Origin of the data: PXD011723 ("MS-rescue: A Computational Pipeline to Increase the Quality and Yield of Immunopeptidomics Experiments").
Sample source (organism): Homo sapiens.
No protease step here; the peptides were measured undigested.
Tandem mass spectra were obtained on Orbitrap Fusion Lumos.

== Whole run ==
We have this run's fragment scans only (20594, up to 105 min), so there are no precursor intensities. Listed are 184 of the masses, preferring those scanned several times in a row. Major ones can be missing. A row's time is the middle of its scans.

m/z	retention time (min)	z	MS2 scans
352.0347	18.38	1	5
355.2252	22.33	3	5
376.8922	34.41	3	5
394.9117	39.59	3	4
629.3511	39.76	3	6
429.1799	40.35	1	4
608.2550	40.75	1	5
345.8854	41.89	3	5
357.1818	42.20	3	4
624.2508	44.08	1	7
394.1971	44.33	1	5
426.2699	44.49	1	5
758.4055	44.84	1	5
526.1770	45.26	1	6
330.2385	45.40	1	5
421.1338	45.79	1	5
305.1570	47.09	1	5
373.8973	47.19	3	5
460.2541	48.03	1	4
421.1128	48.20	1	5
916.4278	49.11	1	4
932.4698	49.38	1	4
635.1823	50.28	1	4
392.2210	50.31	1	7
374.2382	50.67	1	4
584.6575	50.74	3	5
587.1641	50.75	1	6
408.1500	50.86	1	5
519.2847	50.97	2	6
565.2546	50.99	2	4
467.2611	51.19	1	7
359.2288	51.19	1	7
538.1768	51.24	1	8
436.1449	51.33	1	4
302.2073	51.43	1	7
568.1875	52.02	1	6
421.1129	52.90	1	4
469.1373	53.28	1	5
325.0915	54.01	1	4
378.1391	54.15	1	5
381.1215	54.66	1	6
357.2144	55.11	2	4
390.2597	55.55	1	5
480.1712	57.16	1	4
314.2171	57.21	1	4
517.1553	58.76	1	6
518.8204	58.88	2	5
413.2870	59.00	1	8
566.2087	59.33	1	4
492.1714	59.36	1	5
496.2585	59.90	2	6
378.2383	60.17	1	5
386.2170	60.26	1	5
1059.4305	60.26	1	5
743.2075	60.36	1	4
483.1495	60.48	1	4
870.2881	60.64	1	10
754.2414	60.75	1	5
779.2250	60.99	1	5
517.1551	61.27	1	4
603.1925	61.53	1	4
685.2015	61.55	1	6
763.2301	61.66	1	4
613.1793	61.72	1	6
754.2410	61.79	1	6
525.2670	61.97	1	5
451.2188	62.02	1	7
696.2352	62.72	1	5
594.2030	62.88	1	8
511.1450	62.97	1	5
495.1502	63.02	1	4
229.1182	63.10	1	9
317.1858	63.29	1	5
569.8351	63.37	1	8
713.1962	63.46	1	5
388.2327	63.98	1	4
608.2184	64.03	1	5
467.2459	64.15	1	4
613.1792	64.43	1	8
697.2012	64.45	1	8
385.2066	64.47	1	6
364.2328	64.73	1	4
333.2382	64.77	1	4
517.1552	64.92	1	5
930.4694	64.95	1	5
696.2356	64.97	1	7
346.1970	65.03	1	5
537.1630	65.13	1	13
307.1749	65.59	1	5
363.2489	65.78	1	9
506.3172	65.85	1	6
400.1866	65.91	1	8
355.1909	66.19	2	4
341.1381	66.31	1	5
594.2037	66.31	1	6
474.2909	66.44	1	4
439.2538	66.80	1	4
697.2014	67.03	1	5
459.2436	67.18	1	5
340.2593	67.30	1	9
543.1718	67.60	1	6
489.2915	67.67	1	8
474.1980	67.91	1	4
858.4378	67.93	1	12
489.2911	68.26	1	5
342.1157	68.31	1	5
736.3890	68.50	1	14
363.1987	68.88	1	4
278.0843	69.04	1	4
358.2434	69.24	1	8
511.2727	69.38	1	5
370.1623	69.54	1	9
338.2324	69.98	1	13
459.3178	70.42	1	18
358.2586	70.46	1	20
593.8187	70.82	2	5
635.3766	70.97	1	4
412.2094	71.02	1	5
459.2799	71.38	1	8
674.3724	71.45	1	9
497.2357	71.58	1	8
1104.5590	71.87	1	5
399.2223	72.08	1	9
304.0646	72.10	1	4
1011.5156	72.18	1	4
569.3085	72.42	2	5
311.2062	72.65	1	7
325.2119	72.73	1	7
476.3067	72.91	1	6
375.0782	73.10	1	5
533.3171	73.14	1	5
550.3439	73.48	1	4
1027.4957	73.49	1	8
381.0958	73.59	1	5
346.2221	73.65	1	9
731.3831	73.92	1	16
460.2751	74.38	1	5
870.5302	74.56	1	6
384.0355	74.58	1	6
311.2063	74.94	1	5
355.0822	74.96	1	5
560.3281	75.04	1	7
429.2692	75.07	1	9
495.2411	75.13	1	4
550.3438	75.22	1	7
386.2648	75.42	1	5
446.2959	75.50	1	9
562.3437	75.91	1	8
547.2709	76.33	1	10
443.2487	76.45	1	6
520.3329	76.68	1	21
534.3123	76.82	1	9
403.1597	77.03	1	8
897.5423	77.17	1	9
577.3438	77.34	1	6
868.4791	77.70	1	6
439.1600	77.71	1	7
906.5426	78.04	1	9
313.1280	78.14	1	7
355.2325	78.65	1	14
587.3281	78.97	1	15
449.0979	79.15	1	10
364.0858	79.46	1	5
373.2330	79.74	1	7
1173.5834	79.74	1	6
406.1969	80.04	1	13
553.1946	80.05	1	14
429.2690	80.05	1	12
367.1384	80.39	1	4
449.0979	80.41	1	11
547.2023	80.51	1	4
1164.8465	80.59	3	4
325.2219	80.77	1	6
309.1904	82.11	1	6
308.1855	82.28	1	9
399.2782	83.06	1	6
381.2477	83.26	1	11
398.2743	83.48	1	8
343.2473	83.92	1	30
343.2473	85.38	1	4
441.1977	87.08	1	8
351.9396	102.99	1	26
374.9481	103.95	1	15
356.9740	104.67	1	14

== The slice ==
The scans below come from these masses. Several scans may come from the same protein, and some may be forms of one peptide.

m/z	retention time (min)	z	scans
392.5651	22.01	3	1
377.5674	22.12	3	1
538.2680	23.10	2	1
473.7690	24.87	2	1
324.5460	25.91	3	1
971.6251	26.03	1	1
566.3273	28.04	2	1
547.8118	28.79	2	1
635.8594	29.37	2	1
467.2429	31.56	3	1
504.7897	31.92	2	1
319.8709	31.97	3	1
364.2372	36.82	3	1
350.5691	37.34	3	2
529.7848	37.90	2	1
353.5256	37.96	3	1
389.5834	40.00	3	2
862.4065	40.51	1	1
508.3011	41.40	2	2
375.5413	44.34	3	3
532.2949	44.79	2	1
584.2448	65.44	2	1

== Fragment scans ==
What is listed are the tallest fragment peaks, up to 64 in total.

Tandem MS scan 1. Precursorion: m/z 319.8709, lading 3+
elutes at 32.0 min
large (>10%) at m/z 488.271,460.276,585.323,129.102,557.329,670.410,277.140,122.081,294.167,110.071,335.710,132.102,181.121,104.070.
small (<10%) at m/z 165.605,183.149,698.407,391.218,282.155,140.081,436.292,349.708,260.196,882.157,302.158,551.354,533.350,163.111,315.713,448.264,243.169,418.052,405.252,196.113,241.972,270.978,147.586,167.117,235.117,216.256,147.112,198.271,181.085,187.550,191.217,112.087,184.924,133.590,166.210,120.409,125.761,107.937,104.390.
Peak identities:
132.10	y1
260.20	y2
294.17	b2
147.59	b2++
391.22	b3
196.11	b3++
488.27	b4
585.32	b5
698.41	b6
349.71	b6++
243.17	y2-NH3
277.14	b2-NH3
460.28	a4
557.33	a5
670.41	a6
436.29	int(PPIK)
448.26	int(RPPP)
110.07	imm H
112.09	imm R-NH3
Matches:
1) HRPPPIKL (0.99)

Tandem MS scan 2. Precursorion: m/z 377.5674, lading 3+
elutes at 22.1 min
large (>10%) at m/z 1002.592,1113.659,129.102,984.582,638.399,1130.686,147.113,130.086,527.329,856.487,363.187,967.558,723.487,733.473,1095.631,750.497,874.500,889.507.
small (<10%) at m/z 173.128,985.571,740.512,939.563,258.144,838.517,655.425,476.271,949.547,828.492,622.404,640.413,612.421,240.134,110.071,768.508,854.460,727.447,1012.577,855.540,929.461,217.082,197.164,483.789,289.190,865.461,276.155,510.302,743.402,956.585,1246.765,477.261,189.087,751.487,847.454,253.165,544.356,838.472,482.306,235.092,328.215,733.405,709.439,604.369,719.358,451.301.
Peak identities:
147.11	y1
276.16	y2
363.19	y3
476.27	y4
604.37	y5
733.41	y6
889.51	y7
1002.59	y8
527.33	b4
655.43	b5
328.22	b5++
768.51	b6
855.54	b7
984.58	b8
129.10	y1-H2O
130.09	y1-NH3
258.14	y2-H2O
985.57	y8-NH3
510.30	b4-NH3
638.40	b5-NH3
750.50	b6-H2O
751.49	b6-NH3
838.52	b7-NH3
967.56	b8-NH3
483.79	b8-H2O++
740.51	a6
956.59	a8
1130.69	precursor
189.09	int(SE-CO)
217.08	int(SE)
Matches:
1) KLREKISEK (0.99)

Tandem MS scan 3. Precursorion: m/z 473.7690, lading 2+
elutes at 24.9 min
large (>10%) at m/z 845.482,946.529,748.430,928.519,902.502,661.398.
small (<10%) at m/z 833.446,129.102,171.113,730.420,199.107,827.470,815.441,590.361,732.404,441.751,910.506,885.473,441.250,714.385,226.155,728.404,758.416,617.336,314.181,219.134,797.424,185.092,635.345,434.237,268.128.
Peak identities:
219.13	y2
590.36	y5
661.40	y6
748.43	y7
845.48	y8
199.11	b2
728.40	b7
815.44	b8
730.42	y7-H2O
827.47	y8-H2O
268.13	b3-H2O
797.42	b8-H2O
171.11	a2
946.53	precursor
185.09	int(PS)
Matches:
1) TPSASRKSL (0.99)

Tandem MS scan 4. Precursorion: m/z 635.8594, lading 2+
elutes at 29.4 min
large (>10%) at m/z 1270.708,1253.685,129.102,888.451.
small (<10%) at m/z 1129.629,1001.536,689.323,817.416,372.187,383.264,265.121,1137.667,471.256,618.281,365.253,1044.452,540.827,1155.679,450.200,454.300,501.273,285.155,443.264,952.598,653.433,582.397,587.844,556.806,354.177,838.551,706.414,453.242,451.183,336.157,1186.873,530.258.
Peak identities:
618.28	y6
689.32	y7
817.42	y8
888.45	y9
1001.54	y10
501.27	y10++
1129.63	y11
383.26	b3
454.30	b4
582.40	b5
653.43	b6
838.55	b8
952.60	b9
540.83	b10++
1137.67	b11
336.16	y7-H2O++
556.81	y11-NH3++
365.25	b3-H2O
1270.71	precursor
Matches:
1) (+42.01)-VKLAKAGKNQGD (0.99)

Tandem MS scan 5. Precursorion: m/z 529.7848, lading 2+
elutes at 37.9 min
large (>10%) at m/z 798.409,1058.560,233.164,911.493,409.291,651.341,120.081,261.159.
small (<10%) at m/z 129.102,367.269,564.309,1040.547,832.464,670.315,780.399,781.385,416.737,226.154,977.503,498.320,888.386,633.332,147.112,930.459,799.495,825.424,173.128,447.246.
Peak identities:
147.11	y1
564.31	y5
651.34	y6
798.41	y7
911.49	y8
261.16	b2
825.42	b7
129.10	y1-H2O
633.33	y6-H2O
780.40	y7-H2O
781.39	y7-NH3
447.25	y8-H2O++
233.16	a2
1058.56	precursor
120.08	imm F
Matches:
1) FLFSSRSSK (0.99)

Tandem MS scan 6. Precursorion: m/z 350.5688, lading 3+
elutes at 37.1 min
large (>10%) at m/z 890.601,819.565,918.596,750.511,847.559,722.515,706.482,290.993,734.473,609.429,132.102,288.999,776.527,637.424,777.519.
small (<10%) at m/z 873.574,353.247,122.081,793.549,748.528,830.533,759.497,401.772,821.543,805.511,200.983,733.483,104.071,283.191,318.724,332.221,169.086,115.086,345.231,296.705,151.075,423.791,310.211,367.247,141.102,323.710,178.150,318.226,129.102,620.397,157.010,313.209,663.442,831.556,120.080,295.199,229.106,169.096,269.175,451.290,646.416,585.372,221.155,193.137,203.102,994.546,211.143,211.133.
Peak identities:
132.10	y1
313.21	b2
221.16	b3++
637.42	b5
750.51	b6
847.56	b7
918.60	b8
295.20	b2-H2O
620.40	b5-NH3
310.21	b5-H2O++
733.48	b6-NH3
367.25	b6-NH3++
830.53	b7-NH3
451.29	b8-NH3++
609.43	a5
722.52	a6
819.57	a7
890.60	a8
Matches:
1) RRKPVLPAL (0.90)

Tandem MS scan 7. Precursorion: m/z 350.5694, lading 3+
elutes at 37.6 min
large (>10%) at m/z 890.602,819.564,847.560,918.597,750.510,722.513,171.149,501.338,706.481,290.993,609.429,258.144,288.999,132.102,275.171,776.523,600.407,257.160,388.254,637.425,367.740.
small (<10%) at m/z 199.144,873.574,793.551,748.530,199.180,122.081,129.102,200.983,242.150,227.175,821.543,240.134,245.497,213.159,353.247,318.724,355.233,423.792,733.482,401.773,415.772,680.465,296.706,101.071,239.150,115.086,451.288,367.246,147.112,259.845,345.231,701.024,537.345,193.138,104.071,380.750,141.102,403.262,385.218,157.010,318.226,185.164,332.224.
Same precursor as scan 6. The peaks in common include scan 6's b5, b6, b7, b8 and y1.
Peak identities:
132.10	y1
637.43	b5
750.51	b6
847.56	b7
918.60	b8
733.48	b6-NH3
367.25	b6-NH3++
415.77	b7-NH3++
451.29	b8-NH3++
609.43	a5
722.51	a6
819.56	a7
890.60	a8
Matches:
1) RRKPVLPAL (0.50)

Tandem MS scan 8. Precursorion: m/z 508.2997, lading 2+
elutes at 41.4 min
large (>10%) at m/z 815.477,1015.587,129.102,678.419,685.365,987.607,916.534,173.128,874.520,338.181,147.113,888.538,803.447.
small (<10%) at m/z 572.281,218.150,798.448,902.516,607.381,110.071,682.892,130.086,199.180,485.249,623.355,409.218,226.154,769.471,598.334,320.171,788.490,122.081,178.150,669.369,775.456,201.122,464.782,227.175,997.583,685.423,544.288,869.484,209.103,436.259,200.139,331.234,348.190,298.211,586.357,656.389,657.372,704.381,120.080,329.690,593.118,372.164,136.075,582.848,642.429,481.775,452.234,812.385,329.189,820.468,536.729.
Peak identities:
147.11	y1
218.15	y2
331.23	y3
607.38	y5
678.42	y6
815.48	y7
464.78	y8++
201.12	b2
338.18	b3
409.22	b4
572.28	b5
685.37	b6
798.45	b7
869.48	b8
129.10	y1-H2O
130.09	y1-NH3
200.14	y2-H2O
320.17	b3-H2O
173.13	a2
544.29	a5
657.37	a6
1015.59	precursor
199.18	int(II-CO)
209.10	int(HA)
227.18	int(II)
298.21	int(IIA)
348.19	int(AYI)
372.16	int(HAY)
485.25	int(LHAY)
110.07	imm H
136.08	imm Y
Matches:
1) SLHAYIIAK (0.99)

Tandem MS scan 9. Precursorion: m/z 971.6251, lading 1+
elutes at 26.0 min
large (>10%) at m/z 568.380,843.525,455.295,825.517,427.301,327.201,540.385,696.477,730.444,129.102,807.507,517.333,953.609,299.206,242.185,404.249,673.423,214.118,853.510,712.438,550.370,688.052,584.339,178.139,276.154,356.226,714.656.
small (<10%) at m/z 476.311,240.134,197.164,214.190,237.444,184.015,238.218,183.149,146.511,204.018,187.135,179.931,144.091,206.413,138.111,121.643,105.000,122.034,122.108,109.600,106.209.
Peak identities:
276.15	y2
404.25	y3
517.33	y4
673.42	y6
730.44	y7
843.53	y8
242.19	b2
299.21	b3
356.23	b4
455.30	b5
568.38	b6
696.48	b7
825.52	b8
129.10	y1-H2O
712.44	y7-H2O
550.37	b6-H2O
807.51	b8-H2O
214.19	a2
427.30	a5
540.39	a6
953.61	precursor-H2O
214.12	int(GGV)
327.20	int(LGGV)
Matches:
1) KLGGVIKEK (0.99)

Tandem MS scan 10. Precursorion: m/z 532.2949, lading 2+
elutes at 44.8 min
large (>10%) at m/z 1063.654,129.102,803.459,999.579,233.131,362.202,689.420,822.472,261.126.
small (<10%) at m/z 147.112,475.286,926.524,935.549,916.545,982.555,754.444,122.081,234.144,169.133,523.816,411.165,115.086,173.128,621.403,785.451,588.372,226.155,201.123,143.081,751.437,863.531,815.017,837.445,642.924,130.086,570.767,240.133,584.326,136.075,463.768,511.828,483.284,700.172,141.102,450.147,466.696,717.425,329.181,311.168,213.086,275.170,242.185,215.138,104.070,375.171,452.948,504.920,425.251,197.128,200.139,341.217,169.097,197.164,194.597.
Peak identities:
147.11	y1
275.17	y2
362.20	y3
475.29	y4
588.37	y5
689.42	y6
803.46	y7
916.55	y8
261.13	b2
375.17	b3
129.10	y1-H2O
130.09	y1-NH3
785.45	y7-H2O
197.13	b2-CH4SO
311.17	b3-CH4SO
233.13	a2
329.18	int(LNT)
Matches:
1) M(+15.99)LNTLISQK (0.99)

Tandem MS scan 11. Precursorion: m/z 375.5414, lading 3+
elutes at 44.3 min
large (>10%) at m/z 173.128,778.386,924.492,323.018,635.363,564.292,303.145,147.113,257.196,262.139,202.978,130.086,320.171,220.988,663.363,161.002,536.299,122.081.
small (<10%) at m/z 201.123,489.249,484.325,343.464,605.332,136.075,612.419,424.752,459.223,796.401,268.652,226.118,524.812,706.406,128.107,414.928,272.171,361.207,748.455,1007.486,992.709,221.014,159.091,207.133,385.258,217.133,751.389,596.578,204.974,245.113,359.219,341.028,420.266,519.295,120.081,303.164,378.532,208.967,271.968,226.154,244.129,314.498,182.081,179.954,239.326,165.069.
Peak identities:
147.11	y1
262.14	y2
361.21	y3
605.33	y5
303.16	y5++
924.49	y7
519.30	y8++
201.12	b2
130.09	y1-NH3
244.13	y2-H2O
245.11	y2-NH3
173.13	a2
459.22	int(PFVD)
564.29	int(YRPF)
120.08	imm F
136.08	imm Y
Matches:
1) SIYRPFVDK (0.99)

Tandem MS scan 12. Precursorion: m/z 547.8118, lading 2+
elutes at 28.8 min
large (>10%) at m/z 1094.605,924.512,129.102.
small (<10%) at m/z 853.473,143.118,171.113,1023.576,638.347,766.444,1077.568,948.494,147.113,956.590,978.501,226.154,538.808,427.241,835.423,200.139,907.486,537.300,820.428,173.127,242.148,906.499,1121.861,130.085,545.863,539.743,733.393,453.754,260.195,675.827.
Peak identities:
147.11	y1
260.20	y2
537.30	y4
638.35	y5
766.44	y6
853.47	y7
427.24	y7++
924.51	y8
1023.58	y9
171.11	b2
242.15	b3
835.42	b8
129.10	y1-H2O
130.09	y1-NH3
906.50	y8-H2O
907.49	y8-NH3
453.75	y8-H2O++
143.12	a2
538.81	precursor-H2O++
Matches:
1) AVASKTYNLK (0.99)

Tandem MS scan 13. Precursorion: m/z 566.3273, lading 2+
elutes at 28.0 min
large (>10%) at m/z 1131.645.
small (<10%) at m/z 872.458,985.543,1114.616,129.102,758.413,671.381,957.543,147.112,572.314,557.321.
Peak identities:
147.11	y1
572.31	b5
671.38	b6
758.41	b7
872.46	b8
985.54	b9
129.10	y1-H2O
957.54	y9-H2O
557.32	precursor-H2O++
1131.65	precursor
Matches:
1) RVTSQVSNLK (0.90)

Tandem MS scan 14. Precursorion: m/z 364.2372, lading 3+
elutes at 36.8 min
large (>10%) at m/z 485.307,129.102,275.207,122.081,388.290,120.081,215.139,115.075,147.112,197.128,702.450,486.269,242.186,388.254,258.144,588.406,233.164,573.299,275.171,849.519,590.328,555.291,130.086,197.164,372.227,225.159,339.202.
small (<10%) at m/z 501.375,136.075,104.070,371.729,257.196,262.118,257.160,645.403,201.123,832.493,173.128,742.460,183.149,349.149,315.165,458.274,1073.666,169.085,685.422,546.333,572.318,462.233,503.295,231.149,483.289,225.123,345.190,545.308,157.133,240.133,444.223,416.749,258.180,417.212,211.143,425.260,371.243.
Peak identities: nothing assigned
Matches: none found

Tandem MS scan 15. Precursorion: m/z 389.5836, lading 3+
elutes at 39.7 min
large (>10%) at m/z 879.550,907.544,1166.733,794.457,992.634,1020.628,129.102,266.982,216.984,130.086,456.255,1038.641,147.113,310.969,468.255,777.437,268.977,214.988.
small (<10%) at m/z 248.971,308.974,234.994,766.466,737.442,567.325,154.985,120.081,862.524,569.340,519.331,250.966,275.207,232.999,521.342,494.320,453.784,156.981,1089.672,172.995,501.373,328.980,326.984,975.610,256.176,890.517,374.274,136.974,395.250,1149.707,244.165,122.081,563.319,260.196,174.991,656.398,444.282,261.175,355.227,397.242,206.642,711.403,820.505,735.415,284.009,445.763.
Peak identities:
147.11	y1
260.20	y2
656.40	y6
256.18	b2
206.64	b3++
737.44	b6
794.46	b7
907.54	b8
1020.63	b9
129.10	y1-H2O
130.09	y1-NH3
120.08	b2-NH3++
395.25	b3-NH3
494.32	b4-NH3
777.44	b7-NH3
890.52	b8-NH3
445.76	b8-NH3++
766.47	a7
879.55	a8
992.63	a9
1166.73	precursor
Matches:
1) RVRVPEGLLK (0.99)

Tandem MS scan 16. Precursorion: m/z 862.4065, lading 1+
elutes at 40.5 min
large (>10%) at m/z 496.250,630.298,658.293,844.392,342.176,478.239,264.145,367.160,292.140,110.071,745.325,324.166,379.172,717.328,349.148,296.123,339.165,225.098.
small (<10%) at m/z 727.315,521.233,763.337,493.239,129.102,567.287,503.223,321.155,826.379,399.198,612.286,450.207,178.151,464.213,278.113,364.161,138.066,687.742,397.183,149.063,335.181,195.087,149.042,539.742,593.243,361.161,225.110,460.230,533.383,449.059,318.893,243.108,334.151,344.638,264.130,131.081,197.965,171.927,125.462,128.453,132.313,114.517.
Peak identities:
342.18	y3
399.20	y4
496.25	y5
567.29	y6
296.12	b3
367.16	b4
464.21	b5
521.23	b6
658.29	b7
745.33	b8
324.17	y3-H2O
478.24	y5-H2O
349.15	b4-H2O
503.22	b6-H2O
727.32	b8-H2O
339.17	a4
493.24	a6
630.30	a7
717.33	a8
844.39	precursor-H2O
195.09	int(GH)
225.10	int(HS)
292.14	int(PGH)
379.17	int(PGHS)
110.07	imm H
Matches:
1) (-17.03)-QPSAPGHSV (0.99)

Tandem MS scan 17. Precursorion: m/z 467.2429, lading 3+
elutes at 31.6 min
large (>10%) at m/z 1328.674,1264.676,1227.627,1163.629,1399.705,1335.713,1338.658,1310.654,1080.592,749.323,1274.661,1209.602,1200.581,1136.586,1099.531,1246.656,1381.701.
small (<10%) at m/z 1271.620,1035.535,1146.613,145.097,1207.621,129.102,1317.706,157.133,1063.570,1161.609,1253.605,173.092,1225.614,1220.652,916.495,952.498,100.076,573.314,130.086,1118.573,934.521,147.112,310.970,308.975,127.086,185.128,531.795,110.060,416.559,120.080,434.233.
Peak identities:
147.11	y1
1080.59	y8
1227.63	y9
1328.67	y10
173.09	b2
1253.61	b10
129.10	y1-H2O
130.09	y1-NH3
916.50	y7-NH3
1063.57	y8-NH3
531.80	y8-H2O++
1163.63	y9-CH4SO
1264.68	y10-CH4SO
1310.65	y10-H2O
145.10	a2
1225.61	a10
1399.71	precursor
120.08	imm F
Matches:
1) ATM(+15.99)FPRREFTK (0.90)

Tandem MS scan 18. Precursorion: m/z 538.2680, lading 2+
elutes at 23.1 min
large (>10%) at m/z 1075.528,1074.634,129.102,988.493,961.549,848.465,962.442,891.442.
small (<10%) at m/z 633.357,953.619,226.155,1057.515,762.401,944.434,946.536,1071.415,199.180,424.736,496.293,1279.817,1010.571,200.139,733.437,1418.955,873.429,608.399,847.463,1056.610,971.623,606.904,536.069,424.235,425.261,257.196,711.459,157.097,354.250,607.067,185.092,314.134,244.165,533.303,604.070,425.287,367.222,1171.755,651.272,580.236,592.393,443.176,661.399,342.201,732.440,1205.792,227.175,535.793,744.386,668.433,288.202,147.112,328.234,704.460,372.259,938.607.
Peak identities:
288.20	y2
425.26	y3
496.29	y4
633.36	y5
762.40	y6
891.44	y7
988.49	y8
185.09	b2
314.13	b3
443.18	b4
580.24	b5
651.27	b6
944.43	b8
744.39	y6-H2O
873.43	y7-H2O
157.10	a2
1075.53	precursor
Matches:
1) SPEEHAHRL (0.99)
Probable second peptide in the scan: ILDAKTREK [z=2] - y1 147.11, b2 227.18, b3 342.20, y4 533.30, y5 661.40, y6 732.44, y7 847.46

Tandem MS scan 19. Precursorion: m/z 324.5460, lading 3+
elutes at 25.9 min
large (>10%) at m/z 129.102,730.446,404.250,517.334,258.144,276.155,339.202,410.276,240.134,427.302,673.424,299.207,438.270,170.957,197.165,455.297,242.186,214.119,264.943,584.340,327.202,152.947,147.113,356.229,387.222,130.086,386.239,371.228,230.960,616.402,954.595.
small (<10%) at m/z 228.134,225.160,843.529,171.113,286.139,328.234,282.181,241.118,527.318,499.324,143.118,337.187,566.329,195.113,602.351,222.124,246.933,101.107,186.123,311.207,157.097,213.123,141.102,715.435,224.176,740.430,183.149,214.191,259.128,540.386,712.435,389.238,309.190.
Same neutral mass as scan 9, at another charge and at about the same time. Recurring here: that scan's b4, b5, y2, y3, y4, y6, y7 and y8.
Peak identities:
147.11	y1
276.16	y2
404.25	y3
517.33	y4
616.40	y5
673.42	y6
730.45	y7
843.53	y8
242.19	b2
299.21	b3
356.23	b4
455.30	b5
129.10	y1-H2O
130.09	y1-NH3
258.14	y2-H2O
259.13	y2-NH3
386.24	y3-H2O
387.22	y3-NH3
499.32	y4-H2O
712.44	y7-H2O
224.18	b2-H2O
225.16	b2-NH3
282.18	b3-NH3
141.10	b3-H2O++
339.20	b4-NH3
438.27	b5-NH3
101.11	a1
214.19	a2
328.23	a4
427.30	a5
143.12	int(LG-CO)
157.10	int(GV)
171.11	int(LG)
214.12	int(GGV)
228.13	int(LGG)
327.20	int(LGGV)
371.23	int(IKE)
Matches:
1) KLGGVIKEK (0.99)

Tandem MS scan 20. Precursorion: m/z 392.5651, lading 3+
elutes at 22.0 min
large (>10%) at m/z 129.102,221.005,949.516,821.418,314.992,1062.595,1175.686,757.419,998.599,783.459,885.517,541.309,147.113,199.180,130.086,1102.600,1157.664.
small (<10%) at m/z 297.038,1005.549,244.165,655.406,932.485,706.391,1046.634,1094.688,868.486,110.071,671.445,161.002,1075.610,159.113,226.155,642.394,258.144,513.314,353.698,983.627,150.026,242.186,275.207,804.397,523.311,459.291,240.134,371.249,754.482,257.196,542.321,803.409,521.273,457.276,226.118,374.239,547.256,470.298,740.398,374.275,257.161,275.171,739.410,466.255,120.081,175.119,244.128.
Peak identities:
147.11	y1
275.17	y2
374.24	y3
521.27	y4
706.39	y6
353.70	y6++
821.42	y7
949.52	y8
1062.60	y9
470.30	b4
129.10	y1-H2O
130.09	y1-NH3
257.16	y2-H2O
258.14	y2-NH3
457.28	y4-CH4SO
642.39	y6-CH4SO
757.42	y7-CH4SO
803.41	y7-H2O
804.40	y7-NH3
885.52	y8-CH4SO
932.49	y8-NH3
466.26	y8-H2O++
998.60	y9-CH4SO
199.18	a2
1175.69	precursor
Matches:
1) ILKDGKM(+15.99)VQK (0.99)

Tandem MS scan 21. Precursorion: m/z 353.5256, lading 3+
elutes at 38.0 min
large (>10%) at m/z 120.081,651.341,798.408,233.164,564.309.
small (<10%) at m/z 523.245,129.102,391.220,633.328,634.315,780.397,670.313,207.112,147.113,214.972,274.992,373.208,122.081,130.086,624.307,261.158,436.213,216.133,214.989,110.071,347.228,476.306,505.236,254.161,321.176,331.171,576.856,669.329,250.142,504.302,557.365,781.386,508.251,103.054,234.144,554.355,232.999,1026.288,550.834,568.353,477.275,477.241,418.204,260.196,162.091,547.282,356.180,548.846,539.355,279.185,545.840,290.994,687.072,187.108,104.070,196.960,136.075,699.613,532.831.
The same neutral mass as scan 5, at another charge and at about the same time. The peaks in common include scan 5's b2, y1, y5, y6 and y7.
Peak identities:
147.11	y1
234.14	y2
321.18	y3
477.28	y4
564.31	y5
651.34	y6
798.41	y7
261.16	b2
129.10	y1-H2O
130.09	y1-NH3
216.13	y2-H2O
547.28	y5-NH3
633.33	y6-H2O
634.32	y6-NH3
780.40	y7-H2O
781.39	y7-NH3
233.16	a2
331.17	int(SSR)
418.20	int(SSRS)
120.08	imm F
Matches:
1) FLFSSRSSK (0.99)
Probable second peptide in the scan: RPHIPISKL [z=3] - b2 254.16, y2 260.20, y3 347.23, b3 391.22, b4 504.30, y5 557.37

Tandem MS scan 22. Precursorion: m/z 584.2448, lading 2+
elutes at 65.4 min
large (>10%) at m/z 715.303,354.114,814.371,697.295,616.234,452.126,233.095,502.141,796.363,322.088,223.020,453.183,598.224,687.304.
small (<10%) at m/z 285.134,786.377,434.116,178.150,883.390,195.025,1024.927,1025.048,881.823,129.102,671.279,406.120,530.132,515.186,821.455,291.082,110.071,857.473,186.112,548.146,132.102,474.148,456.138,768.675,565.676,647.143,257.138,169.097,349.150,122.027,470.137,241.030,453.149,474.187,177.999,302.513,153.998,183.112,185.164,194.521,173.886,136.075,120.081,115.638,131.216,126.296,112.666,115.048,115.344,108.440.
Peak identities: nothing assigned
Matches: no reliable match

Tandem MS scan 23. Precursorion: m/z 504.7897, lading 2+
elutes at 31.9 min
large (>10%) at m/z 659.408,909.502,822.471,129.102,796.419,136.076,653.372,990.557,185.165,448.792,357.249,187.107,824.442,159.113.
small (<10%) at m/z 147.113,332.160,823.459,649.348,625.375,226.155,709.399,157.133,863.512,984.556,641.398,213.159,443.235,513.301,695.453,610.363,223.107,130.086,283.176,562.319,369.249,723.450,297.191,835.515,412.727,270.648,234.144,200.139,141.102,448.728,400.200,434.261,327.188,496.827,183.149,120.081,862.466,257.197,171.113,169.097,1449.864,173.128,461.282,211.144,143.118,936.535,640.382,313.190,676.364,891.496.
Peak identities:
147.11	y1
234.14	y2
434.26	y4
659.41	y6
822.47	y7
909.50	y8
187.11	b2
862.47	b8
129.10	y1-H2O
130.09	y1-NH3
641.40	y6-H2O
891.50	y8-H2O
169.10	b2-H2O
332.16	b3-H2O
159.11	a2
226.16	int(PK)
513.30	int(PKSLS)
136.08	imm Y
Matches:
1) VSYPKSLSK (0.99)

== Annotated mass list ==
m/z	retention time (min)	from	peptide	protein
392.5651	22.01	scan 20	ILKDGKM(+15.99)VQK	ABCC4
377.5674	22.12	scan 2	KLREKISEK	CENPE
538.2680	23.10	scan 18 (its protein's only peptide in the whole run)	SPEEHAHRL	CTSW (rests on one peptide)
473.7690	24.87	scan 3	TPSASRKSL	NUP188
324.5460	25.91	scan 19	KLGGVIKEK	NOP58
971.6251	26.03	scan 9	KLGGVIKEK	NOP58
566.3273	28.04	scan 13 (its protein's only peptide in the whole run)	RVTSQVSNLK	USPL1 (rests on one peptide)
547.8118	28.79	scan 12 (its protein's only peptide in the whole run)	AVASKTYNLK	HSD17B10 (rests on one peptide)
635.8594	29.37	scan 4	(+42.01)-VKLAKAGKNQGD	NCL
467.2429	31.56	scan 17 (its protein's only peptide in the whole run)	ATM(+15.99)FPRREFTK	UBXN4 (rests on one peptide)
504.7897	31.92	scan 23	VSYPKSLSK	PRKCA
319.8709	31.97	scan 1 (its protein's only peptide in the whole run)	HRPPPIKL	SUPT20H (rests on one peptide)
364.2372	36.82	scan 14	unknown	-
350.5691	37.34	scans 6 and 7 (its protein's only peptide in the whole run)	RRKPVLPAL	MAP2K2 (rests on one peptide)
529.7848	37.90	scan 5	FLFSSRSSK	MOB1A
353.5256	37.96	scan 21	FLFSSRSSK	MOB1A
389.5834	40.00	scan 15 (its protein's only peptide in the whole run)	RVRVPEGLLK	YRDC (rests on one peptide)
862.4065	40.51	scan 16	(-17.03)-QPSAPGHSV	MRTFB
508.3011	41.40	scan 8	SLHAYIIAK	PTPRC
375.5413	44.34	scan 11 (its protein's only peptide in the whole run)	SIYRPFVDK	MAP3K4 (rests on one peptide)
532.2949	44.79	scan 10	M(+15.99)LNTLISQK	MTR
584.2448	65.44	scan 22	unknown	-